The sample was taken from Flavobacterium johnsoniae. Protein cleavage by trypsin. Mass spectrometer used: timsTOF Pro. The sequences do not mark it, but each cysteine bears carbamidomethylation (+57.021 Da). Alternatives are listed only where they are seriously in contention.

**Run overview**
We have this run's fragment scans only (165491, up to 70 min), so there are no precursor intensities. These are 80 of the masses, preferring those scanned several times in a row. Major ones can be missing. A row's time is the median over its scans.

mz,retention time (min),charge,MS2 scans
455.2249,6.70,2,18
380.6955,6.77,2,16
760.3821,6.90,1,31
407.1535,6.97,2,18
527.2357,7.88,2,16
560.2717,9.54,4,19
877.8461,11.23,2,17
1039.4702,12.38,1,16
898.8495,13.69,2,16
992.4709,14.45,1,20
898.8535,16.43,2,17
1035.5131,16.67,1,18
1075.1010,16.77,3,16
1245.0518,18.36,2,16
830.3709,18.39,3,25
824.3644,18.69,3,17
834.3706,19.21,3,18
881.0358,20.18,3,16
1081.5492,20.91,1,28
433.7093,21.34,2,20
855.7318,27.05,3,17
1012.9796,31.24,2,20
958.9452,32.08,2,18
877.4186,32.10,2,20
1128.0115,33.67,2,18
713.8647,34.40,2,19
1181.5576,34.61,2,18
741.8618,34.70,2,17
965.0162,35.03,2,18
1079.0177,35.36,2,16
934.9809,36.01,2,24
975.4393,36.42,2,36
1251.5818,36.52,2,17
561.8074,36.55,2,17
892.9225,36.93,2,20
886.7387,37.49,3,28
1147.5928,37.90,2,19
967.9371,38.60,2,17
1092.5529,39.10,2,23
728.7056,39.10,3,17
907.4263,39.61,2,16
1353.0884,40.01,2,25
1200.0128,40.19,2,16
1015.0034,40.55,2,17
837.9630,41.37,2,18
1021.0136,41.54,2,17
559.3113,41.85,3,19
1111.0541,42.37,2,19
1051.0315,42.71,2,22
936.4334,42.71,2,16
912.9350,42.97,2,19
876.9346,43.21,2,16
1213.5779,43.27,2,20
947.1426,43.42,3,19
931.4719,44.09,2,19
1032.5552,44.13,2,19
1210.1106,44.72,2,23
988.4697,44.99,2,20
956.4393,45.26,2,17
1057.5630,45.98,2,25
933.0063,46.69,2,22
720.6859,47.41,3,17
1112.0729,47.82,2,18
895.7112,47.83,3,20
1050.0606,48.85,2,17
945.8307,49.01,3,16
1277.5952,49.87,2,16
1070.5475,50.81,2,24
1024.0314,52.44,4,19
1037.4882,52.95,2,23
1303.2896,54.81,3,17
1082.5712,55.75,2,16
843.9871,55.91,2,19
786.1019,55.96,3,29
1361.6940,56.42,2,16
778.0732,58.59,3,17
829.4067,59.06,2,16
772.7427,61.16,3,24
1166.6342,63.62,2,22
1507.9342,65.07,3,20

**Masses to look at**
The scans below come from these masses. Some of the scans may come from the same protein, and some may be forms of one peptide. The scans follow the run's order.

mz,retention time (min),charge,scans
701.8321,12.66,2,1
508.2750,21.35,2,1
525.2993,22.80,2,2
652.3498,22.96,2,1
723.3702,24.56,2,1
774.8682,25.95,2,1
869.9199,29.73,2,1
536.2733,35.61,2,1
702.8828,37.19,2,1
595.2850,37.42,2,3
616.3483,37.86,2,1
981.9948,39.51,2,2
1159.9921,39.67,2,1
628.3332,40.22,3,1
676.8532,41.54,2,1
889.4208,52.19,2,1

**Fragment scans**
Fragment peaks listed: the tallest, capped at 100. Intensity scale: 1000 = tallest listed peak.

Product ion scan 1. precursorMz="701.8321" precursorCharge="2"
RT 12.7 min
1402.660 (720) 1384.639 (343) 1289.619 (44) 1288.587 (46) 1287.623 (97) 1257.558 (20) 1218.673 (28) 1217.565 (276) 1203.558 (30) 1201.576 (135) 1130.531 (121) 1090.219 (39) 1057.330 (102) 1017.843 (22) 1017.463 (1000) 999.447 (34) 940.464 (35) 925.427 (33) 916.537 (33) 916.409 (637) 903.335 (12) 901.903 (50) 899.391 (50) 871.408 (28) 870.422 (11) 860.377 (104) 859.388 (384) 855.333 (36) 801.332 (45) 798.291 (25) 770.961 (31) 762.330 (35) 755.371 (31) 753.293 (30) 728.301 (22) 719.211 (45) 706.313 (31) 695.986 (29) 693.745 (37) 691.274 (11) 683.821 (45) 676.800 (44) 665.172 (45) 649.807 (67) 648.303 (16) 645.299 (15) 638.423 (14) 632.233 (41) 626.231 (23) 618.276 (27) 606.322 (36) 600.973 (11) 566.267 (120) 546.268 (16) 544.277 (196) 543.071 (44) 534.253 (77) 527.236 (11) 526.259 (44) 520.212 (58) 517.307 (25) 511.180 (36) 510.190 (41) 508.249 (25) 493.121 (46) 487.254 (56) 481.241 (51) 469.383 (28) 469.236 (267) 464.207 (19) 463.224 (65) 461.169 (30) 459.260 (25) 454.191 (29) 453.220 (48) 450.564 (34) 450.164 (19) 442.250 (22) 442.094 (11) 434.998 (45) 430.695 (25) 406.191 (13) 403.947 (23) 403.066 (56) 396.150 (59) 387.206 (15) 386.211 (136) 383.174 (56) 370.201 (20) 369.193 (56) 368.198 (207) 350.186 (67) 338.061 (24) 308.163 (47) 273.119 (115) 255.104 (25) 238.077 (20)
Fragment ions:
406.191 → y4
534.253 → y6
648.303 → y7
762.330 → y8
859.388 → y9
916.409 → y10
1017.463 → y11
1130.531 → y12
1217.565 → y13
1288.587 → y14
273.119 → b3
386.211 → b4
487.254 → b5
544.277 → b6
755.371 → b8
940.464 → b10
899.391 → y10-NH3
999.447 → y11-H2O
255.104 → b3-H2O
368.198 → b4-H2O
469.236 → b5-H2O
526.259 → b6-H2O
527.236 → b6-NH3
459.260 → a5
1402.660 → precursor
Candidate: NASITGPNNAGDGSK
Confidence: firm

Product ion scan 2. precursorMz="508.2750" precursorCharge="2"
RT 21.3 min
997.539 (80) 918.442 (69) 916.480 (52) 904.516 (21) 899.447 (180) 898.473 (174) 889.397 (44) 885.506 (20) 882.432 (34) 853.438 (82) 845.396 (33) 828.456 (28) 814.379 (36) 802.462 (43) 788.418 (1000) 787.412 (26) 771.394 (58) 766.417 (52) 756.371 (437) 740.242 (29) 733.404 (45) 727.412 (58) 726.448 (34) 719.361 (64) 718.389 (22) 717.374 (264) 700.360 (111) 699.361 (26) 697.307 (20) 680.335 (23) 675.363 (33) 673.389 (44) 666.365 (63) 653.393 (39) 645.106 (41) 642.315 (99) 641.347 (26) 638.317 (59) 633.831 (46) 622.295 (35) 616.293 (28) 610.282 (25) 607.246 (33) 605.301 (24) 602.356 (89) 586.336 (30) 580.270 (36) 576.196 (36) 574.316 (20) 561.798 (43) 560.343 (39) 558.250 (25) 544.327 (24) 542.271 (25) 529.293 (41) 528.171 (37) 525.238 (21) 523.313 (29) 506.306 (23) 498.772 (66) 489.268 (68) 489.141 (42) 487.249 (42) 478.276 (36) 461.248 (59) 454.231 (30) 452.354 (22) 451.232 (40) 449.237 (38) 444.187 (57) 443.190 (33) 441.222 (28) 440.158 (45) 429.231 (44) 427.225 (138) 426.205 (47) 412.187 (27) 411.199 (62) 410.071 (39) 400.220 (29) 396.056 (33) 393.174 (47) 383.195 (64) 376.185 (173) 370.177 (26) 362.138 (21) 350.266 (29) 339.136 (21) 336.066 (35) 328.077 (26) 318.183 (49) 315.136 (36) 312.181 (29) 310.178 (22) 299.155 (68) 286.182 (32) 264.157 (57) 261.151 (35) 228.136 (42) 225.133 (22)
Fragment ions:
376.185 → y3
489.268 → y4
602.356 → y5
717.374 → y6
788.418 → y7
916.480 → y8
228.136 → b2
699.361 → y6-H2O
700.360 → y6-NH3
771.394 → y7-NH3
898.473 → y8-H2O
899.447 → y8-NH3
Candidate: VQADLIDNK
Confidence: firm

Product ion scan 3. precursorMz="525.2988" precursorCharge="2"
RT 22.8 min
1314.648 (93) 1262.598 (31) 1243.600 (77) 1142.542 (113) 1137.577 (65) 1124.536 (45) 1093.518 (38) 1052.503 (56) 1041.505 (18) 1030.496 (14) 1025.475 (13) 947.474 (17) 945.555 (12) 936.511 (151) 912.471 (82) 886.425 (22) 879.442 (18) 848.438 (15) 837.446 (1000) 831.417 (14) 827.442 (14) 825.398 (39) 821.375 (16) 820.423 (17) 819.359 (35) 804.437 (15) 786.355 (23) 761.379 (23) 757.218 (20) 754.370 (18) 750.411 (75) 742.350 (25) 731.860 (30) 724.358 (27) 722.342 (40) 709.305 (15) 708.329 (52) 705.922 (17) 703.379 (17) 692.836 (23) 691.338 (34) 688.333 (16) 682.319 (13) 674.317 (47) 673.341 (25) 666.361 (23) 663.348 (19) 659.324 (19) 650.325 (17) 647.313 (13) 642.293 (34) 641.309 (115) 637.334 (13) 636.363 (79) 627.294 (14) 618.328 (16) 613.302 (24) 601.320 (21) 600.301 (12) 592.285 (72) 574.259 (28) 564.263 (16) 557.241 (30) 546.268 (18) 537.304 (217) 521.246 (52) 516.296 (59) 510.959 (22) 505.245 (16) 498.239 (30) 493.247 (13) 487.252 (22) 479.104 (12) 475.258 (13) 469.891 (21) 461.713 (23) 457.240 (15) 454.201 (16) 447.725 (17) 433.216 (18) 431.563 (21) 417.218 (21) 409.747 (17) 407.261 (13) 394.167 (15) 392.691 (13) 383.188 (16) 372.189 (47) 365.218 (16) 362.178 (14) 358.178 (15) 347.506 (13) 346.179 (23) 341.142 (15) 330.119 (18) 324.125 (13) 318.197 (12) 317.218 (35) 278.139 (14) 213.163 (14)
Fragment ions:
317.218 → y3
537.304 → y5
636.363 → y6
750.411 → y7
837.446 → y8
936.511 → y9
213.163 → b2
804.437 → b8
820.423 → y8-NH3
516.296 → precursor-H2O^2+
Candidate: IVSNVGYAVK
Confidence: good

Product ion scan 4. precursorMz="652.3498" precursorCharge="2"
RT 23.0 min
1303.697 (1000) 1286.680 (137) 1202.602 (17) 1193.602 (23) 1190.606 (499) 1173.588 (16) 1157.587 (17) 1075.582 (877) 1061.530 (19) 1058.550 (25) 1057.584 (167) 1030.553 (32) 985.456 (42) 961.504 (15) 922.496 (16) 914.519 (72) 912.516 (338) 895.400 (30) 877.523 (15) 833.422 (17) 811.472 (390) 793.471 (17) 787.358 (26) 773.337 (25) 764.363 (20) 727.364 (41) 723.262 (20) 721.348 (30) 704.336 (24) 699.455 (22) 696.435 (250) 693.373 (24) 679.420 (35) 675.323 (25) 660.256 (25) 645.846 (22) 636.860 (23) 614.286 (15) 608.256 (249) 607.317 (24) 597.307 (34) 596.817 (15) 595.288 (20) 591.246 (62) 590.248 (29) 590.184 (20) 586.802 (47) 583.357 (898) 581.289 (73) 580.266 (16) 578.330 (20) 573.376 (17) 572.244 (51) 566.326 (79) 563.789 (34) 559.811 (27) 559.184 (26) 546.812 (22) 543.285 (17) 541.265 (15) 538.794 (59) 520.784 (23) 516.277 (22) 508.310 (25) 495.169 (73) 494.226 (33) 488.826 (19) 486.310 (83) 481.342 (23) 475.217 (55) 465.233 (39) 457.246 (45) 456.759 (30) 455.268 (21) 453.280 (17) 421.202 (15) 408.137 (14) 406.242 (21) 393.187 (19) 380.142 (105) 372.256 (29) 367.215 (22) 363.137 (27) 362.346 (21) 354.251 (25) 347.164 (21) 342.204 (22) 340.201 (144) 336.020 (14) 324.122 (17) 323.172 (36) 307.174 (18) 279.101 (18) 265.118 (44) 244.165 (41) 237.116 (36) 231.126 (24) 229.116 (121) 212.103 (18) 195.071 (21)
Fragment ions:
244.165 → y2
372.256 → y3
486.310 → y4
583.357 → y5
696.435 → y6
811.472 → y7
406.242 → y7^2+
912.516 → y8
456.759 → y8^2+
1075.582 → y9
1190.606 → y10
229.116 → b2
608.256 → b5
721.348 → b6
1157.587 → b10
354.251 → y3-H2O
566.326 → y5-NH3
679.420 → y6-NH3
793.471 → y7-H2O
1057.584 → y9-H2O
1058.550 → y9-NH3
1173.588 → y10-NH3
586.802 → y10-H2O^2+
475.217 → b4-H2O
590.248 → b5-H2O
580.266 → a5
1303.697 → precursor
212.103 → internal PN
265.118 → internal YT
340.201 → internal PNK
453.280 → internal LPNK
495.169 → internal DYTD
Candidate: IDYTDLPNKPK
Confidence: firm

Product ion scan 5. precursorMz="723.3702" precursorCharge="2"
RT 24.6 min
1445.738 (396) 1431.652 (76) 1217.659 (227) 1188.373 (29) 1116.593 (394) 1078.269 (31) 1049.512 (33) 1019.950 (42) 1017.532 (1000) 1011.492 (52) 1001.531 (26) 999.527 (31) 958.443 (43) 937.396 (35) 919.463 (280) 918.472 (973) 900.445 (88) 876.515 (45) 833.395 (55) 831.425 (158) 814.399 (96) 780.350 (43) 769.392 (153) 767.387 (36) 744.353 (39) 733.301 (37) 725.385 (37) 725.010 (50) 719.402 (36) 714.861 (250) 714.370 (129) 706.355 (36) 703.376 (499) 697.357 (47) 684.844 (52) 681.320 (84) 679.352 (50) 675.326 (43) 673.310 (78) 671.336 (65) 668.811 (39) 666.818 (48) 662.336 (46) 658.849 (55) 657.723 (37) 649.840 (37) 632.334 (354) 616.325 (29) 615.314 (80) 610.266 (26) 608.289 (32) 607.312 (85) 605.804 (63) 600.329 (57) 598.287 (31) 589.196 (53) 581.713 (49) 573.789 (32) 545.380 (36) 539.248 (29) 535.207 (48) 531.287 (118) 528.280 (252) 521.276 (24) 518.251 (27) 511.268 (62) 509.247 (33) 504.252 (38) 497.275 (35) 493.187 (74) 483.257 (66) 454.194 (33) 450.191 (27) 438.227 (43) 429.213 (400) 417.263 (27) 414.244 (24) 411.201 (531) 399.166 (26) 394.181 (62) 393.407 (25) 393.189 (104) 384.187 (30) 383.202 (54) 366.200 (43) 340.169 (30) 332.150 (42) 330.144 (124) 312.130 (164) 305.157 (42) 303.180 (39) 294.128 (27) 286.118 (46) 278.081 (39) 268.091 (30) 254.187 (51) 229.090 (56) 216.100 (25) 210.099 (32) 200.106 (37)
Fragment ions:
531.287 → y4
632.334 → y5
703.376 → y6
831.425 → y7
918.472 → y8
1017.532 → y9
1116.593 → y10
1217.659 → y11
229.090 → b2
330.144 → b3
429.213 → b4
528.280 → b5
615.314 → b6
814.399 → b8
900.445 → y8-H2O
999.527 → y9-H2O
600.329 → y11-H2O^2+
312.130 → b3-H2O
411.201 → b4-H2O
598.287 → b6-NH3
1011.492 → b10-H2O
714.370 → precursor-H2O^2+
714.861 → precursor-NH3^2+
1445.738 → precursor
216.100 → internal NT
Candidate: NNTVVSQATNLER
Confidence: firm

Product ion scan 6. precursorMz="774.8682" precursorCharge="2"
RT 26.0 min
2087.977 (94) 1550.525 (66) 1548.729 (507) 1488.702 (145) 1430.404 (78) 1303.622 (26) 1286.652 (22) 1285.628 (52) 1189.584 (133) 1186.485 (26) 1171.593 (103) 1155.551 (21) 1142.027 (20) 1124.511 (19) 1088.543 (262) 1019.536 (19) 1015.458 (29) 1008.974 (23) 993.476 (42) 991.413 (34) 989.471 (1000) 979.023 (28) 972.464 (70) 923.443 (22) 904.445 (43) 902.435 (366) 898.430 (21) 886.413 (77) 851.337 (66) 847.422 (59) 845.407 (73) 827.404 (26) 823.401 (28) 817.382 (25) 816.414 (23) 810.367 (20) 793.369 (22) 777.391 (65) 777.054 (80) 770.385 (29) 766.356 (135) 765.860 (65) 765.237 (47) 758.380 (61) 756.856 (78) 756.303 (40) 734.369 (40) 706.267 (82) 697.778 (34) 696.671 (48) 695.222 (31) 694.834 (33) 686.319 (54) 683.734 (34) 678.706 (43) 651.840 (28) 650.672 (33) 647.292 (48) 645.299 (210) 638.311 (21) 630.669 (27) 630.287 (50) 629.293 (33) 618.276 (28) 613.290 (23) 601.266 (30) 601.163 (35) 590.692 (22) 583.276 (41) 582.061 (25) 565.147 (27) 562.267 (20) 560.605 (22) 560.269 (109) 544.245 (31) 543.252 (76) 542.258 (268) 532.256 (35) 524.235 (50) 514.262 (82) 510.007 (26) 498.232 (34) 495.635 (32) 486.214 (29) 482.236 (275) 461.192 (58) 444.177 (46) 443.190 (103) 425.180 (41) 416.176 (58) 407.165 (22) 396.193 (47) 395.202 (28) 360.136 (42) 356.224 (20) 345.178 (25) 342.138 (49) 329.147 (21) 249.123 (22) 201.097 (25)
Fragment ions:
395.202 → y3
482.236 → y4
645.299 → y5
758.380 → y6
845.407 → y7
902.435 → y8
989.471 → y9
1088.543 → y10
1189.584 → y11
1303.622 → y12
461.192 → b5
560.269 → b6
647.292 → b7
904.445 → b10
827.404 → y7-H2O
1171.593 → y11-H2O
1285.628 → y12-H2O
342.138 → b4-H2O
443.190 → b5-H2O
444.177 → b5-NH3
542.258 → b6-H2O
629.293 → b7-H2O
686.319 → b8-H2O
886.413 → b10-H2O
765.860 → precursor-H2O^2+
766.356 → precursor-NH3^2+
1548.729 → precursor
345.178 → internal TVSG
Candidate: SGTNTVSGSIYSYGR
Confidence: firm

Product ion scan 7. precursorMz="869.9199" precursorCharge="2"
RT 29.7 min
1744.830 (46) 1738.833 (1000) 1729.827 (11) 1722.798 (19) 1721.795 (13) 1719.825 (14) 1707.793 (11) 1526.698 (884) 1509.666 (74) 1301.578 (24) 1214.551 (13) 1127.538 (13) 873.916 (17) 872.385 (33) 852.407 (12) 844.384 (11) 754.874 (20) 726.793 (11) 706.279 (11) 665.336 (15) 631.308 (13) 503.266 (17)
Fragment ions:
665.336 → y6
1127.538 → y10
1214.551 → y11
1301.578 → y12
1526.698 → y14
1509.666 → y14-NH3
Candidate: LVPQSSNNSFAGTNFR
Confidence: good

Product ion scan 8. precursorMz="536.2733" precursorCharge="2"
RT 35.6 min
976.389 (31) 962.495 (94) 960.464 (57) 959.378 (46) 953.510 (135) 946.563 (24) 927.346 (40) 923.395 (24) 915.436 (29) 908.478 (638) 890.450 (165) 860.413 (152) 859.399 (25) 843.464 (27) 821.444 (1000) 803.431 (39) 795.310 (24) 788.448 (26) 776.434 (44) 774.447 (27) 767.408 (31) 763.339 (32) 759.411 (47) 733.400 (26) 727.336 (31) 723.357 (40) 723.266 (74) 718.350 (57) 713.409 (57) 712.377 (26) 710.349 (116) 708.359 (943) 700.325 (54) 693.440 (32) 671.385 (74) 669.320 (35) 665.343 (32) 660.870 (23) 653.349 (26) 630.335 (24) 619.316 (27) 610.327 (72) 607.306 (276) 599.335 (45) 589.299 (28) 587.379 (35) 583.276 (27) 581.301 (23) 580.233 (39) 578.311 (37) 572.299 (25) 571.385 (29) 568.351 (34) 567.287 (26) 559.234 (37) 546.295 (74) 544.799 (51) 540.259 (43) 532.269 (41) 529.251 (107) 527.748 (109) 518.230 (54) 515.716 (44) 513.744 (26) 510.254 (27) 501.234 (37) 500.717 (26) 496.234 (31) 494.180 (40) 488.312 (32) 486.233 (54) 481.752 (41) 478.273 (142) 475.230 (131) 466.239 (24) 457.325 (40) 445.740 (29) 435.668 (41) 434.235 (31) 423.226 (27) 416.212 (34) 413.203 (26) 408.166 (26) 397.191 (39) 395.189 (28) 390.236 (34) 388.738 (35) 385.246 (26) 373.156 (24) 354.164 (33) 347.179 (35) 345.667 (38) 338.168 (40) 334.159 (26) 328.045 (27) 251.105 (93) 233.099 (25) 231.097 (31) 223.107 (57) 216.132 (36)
Fragment ions:
478.273 → y4
607.306 → y5
708.359 → y6
821.444 → y7
908.478 → y8
251.105 → b2
216.132 → y2-H2O
589.299 → y5-H2O
803.431 → y7-H2O
890.450 → y8-H2O
445.740 → y8-H2O^2+
223.107 → a2
231.097 → internal TE
Candidate: YSITEMISK
Confidence: firm

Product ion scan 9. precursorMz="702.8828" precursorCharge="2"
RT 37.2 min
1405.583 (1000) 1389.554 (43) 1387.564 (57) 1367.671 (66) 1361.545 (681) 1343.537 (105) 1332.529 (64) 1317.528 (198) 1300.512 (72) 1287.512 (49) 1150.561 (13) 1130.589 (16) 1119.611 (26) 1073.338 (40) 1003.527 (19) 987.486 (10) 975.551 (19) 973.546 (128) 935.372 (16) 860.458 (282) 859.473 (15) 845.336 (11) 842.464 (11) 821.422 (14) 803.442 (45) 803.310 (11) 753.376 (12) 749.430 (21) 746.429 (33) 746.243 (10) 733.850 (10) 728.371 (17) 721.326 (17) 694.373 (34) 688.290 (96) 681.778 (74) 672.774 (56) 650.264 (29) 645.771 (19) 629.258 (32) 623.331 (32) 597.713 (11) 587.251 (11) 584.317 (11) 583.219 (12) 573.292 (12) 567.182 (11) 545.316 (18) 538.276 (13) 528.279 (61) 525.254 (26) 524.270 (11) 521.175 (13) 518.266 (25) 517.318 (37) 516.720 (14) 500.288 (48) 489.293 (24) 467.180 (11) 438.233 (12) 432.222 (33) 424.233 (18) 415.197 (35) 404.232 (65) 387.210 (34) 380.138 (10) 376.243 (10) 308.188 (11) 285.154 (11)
Fragment ions:
746.429 → y7
803.442 → y8
860.458 → y9
973.546 → y10
285.154 → b3
432.222 → b4
545.316 → b5
842.464 → y9-H2O
415.197 → b4-NH3
528.279 → b5-NH3
584.317 → b6-H2O
728.371 → b8-H2O
404.232 → a4
517.318 → a5
694.373 → precursor-NH3^2+
Candidate: LGNFLGGSVNAVTR
Confidence: good

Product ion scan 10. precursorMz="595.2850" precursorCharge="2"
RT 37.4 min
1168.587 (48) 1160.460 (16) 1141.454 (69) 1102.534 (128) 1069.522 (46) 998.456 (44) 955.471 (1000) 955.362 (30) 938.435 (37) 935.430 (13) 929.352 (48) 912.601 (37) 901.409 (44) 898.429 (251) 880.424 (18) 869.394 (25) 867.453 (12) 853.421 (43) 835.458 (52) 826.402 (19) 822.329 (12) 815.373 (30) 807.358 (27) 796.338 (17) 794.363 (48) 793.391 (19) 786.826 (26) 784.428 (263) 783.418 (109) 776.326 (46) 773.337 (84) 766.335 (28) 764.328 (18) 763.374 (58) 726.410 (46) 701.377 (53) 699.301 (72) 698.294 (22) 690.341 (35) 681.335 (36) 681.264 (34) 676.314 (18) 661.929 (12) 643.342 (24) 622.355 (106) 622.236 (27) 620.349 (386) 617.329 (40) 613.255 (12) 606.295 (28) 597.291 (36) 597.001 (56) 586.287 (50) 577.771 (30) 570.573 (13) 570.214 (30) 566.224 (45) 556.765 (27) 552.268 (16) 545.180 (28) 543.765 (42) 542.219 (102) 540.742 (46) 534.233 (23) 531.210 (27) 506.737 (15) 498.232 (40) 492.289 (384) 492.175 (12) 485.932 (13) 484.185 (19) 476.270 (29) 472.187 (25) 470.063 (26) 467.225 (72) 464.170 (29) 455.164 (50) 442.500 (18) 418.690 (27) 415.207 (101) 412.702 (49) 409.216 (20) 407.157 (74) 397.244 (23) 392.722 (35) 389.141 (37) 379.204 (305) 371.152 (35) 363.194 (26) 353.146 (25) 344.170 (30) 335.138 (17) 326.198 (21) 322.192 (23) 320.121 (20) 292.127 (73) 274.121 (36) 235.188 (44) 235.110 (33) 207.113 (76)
Fragment ions:
322.192 → y2
379.204 → y3
492.289 → y4
620.349 → y5
783.418 → y6
898.429 → y7
955.471 → y8
1102.534 → y9
235.110 → b2
292.127 → b3
407.157 → b4
570.214 → b5
880.424 → y7-H2O
938.435 → y8-NH3
274.121 → b3-H2O
389.141 → b4-H2O
681.264 → b6-NH3
207.113 → a2
586.287 → precursor-H2O^2+
320.121 → internal FGD
Candidate: SFGDYQIGFR
Confidence: firm

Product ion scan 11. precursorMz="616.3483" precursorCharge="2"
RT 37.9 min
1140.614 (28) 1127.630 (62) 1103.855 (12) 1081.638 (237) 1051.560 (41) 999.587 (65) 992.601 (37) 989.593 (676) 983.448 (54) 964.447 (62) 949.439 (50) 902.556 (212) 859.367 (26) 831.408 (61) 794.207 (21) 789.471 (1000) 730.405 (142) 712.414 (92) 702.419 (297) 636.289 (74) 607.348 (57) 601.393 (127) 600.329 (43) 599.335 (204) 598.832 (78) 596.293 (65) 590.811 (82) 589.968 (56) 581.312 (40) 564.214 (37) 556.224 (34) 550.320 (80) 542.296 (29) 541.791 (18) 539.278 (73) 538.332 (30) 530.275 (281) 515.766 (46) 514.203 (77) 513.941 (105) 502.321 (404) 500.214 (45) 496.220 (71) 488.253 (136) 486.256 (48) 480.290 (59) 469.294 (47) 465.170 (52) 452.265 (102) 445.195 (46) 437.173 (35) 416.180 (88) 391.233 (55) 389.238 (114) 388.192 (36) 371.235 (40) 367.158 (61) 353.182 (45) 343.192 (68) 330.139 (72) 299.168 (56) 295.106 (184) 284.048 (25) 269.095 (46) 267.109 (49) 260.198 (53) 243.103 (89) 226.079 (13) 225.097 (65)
Fragment ions:
260.198 → y2
389.238 → y3
502.321 → y4
601.393 → y5
789.471 → y7
902.556 → y8
989.593 → y9
330.139 → b3
371.235 → y3-H2O
550.320 → y10-H2O^2+
225.097 → b2-H2O
226.079 → b2-NH3
607.348 → precursor-H2O^2+
Candidate: NQSISTVLELK
Confidence: firm

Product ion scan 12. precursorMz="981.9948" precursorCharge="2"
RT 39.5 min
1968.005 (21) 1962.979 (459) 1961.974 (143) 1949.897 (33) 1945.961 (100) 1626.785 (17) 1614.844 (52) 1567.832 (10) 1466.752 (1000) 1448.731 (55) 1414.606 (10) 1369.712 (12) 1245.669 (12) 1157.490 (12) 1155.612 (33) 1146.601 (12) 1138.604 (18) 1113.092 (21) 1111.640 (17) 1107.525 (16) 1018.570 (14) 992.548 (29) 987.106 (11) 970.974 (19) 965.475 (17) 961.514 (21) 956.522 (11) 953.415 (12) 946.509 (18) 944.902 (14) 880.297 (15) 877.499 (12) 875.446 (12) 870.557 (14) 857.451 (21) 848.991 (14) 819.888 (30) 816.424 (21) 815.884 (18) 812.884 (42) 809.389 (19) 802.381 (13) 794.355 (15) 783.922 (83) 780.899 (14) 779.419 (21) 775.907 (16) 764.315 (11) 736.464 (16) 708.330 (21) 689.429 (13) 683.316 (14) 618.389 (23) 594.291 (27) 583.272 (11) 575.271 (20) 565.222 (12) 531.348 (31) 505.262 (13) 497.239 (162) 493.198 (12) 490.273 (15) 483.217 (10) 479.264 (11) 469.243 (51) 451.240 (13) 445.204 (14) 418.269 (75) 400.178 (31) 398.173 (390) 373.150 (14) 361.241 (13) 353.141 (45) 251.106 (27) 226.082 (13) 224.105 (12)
Fragment ions:
361.241 → y3
418.269 → y4
531.348 → y5
618.389 → y6
689.429 → y7
877.499 → y9
1369.712 → y13
1466.752 → y14
251.106 → b2
398.173 → b3
497.239 → b4
594.291 → b5
708.330 → b6
809.389 → b7
1448.731 → y14-H2O
1414.606 → b13-H2O
469.243 → a4
1962.979 → precursor
Candidate: SYFVPNTYNSTASIGLTK
Confidence: firm

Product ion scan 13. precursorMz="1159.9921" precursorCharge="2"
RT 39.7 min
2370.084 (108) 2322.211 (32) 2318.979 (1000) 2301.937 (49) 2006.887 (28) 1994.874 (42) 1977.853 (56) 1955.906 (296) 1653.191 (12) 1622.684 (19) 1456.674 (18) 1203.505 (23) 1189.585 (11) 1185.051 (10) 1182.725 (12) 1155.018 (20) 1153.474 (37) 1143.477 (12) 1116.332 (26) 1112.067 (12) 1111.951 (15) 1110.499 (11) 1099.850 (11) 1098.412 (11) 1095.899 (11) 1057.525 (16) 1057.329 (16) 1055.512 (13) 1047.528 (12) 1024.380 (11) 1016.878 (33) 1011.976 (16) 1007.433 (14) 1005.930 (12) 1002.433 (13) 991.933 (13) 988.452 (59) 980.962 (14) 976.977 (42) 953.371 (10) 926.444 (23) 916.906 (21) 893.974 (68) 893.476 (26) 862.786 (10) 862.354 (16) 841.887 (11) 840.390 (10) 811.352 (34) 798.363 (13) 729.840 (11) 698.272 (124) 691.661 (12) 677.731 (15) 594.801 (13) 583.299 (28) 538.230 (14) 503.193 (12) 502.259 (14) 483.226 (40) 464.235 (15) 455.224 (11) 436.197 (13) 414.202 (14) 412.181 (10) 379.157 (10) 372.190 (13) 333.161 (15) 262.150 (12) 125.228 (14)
Fragment ions:
262.150 → y2
464.235 → y4
1002.433 → y8
1203.505 → y10
811.352 → y14^2+
379.157 → b3
698.272 → b6
Candidate: TNYGFDPGTYNSYNNFAMSR
Confidence: good

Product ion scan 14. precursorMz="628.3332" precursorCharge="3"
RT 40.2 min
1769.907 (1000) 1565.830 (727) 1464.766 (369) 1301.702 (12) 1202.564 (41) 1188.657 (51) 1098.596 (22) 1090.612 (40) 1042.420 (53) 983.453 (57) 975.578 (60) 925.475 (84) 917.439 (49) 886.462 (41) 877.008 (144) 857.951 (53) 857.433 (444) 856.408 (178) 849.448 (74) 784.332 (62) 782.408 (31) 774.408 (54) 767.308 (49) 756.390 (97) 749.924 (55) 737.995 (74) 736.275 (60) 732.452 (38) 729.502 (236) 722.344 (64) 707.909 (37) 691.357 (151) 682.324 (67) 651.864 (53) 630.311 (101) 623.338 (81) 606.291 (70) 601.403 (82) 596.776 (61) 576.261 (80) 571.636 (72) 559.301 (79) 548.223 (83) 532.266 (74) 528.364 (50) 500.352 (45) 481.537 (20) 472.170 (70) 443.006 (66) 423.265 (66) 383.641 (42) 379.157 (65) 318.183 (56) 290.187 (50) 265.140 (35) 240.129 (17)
Fragment ions:
500.352 → y4
601.403 → y5
729.502 → y6
1301.702 → y11
1464.766 → y12
1565.830 → y13
571.636 → y14^3+
1769.907 → y15
318.183 → b3
774.408 → y13-H2O^2+
290.187 → a3
Candidate: IGFTYNVDEDKTLVLR
Confidence: good

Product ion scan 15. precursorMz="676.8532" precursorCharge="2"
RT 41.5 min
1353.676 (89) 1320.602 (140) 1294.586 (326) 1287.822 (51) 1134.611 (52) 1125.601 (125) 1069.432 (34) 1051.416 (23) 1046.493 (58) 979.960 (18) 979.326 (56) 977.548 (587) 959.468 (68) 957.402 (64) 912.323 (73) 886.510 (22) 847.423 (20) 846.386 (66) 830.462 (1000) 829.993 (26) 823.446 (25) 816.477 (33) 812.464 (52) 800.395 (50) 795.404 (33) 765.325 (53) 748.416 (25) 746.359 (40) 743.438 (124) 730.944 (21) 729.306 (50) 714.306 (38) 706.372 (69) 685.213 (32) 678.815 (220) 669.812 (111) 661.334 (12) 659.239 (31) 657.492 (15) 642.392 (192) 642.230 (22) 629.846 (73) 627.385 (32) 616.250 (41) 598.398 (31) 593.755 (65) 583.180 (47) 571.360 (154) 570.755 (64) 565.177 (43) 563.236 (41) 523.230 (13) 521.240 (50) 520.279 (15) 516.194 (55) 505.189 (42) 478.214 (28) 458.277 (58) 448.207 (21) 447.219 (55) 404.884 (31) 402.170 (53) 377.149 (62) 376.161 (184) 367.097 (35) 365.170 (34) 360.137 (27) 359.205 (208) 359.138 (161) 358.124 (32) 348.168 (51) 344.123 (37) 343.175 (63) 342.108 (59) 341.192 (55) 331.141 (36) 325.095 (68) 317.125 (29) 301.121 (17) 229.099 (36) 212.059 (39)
Fragment ions:
359.205 → y3
458.277 → y4
571.360 → y5
642.392 → y6
743.438 → y7
830.462 → y8
977.548 → y9
376.161 → b3
523.230 → b4
341.192 → y3-H2O
812.464 → y8-H2O
359.138 → b3-NH3
765.325 → b7-NH3
348.168 → a3
Candidate: NNFFSTALVSPR
Confidence: firm

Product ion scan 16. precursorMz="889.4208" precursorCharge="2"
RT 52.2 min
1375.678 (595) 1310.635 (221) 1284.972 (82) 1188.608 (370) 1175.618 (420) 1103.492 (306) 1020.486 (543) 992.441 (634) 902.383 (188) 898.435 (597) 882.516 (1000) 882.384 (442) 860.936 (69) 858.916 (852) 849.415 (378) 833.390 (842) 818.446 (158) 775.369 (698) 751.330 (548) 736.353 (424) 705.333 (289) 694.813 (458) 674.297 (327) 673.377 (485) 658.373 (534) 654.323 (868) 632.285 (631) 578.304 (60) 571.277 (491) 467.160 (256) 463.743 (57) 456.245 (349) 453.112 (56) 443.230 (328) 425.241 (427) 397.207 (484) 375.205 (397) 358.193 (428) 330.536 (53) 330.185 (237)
Fragment ions: none made
Candidate: none found

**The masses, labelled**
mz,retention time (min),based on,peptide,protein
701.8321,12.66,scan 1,NASITGPNNAGDGSK,TonB-dependent transporter Oar-like beta-barrel domain-containing protein (A5FCY5)
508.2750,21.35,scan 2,VQADLIDNK,TonB-dependent transporter Oar-like beta-barrel domain-containing protein (A5FCY5)
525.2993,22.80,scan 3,IVSNVGYAVK,TonB-dependent transporter Oar-like beta-barrel domain-containing protein (A5FCY5)
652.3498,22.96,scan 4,IDYTDLPNKPK,TonB-dependent transporter Oar-like beta-barrel domain-containing protein (A5FCY5)
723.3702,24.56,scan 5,NNTVVSQATNLER,TonB-dependent transporter Oar-like beta-barrel domain-containing protein (A5FCY5)
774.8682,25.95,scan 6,SGTNTVSGSIYSYGR,TonB-dependent transporter Oar-like beta-barrel domain-containing protein (A5FCY5)
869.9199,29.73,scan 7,LVPQSSNNSFAGTNFR,TonB-dependent transporter Oar-like beta-barrel domain-containing protein (A5FCY5)
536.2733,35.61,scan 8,YSITEMISK,TonB-dependent transporter Oar-like beta-barrel domain-containing protein (A5FCY5)
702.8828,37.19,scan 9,LGNFLGGSVNAVTR,TonB-dependent transporter Oar-like beta-barrel domain-containing protein (A5FCY5)
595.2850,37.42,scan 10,SFGDYQIGFR,TonB-dependent transporter Oar-like beta-barrel domain-containing protein (A5FCY5)
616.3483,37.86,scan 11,NQSISTVLELK,TonB-dependent transporter Oar-like beta-barrel domain-containing protein (A5FCY5)
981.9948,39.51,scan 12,SYFVPNTYNSTASIGLTK,TonB-dependent transporter Oar-like beta-barrel domain-containing protein (A5FCY5)
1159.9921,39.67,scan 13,TNYGFDPGTYNSYNNFAMSR,TonB-dependent transporter Oar-like beta-barrel domain-containing protein (A5FCY5)
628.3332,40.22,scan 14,IGFTYNVDEDKTLVLR,TonB-dependent transporter Oar-like beta-barrel domain-containing protein (A5FCY5)
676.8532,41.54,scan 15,NNFFSTALVSPR,TonB-dependent transporter Oar-like beta-barrel domain-containing protein (A5FCY5)
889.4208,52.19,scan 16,unassigned,-

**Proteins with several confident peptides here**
- Scans 1, 2, 3, 4, 5, 6, 7, 8, 9, 10, 11, 12, 13, 14 and 15: 15 peptides of TonB-dependent transporter Oar-like beta-barrel domain-containing protein (Fjoh_3920, A5FCY5). These scans cover residues 155-170, 229-272, 276-285, 341-360, 380-392, 408-418, 582-592, 620-647, 708-716, 799-807, 863-872 and 1011-1028 of its 1071 residues.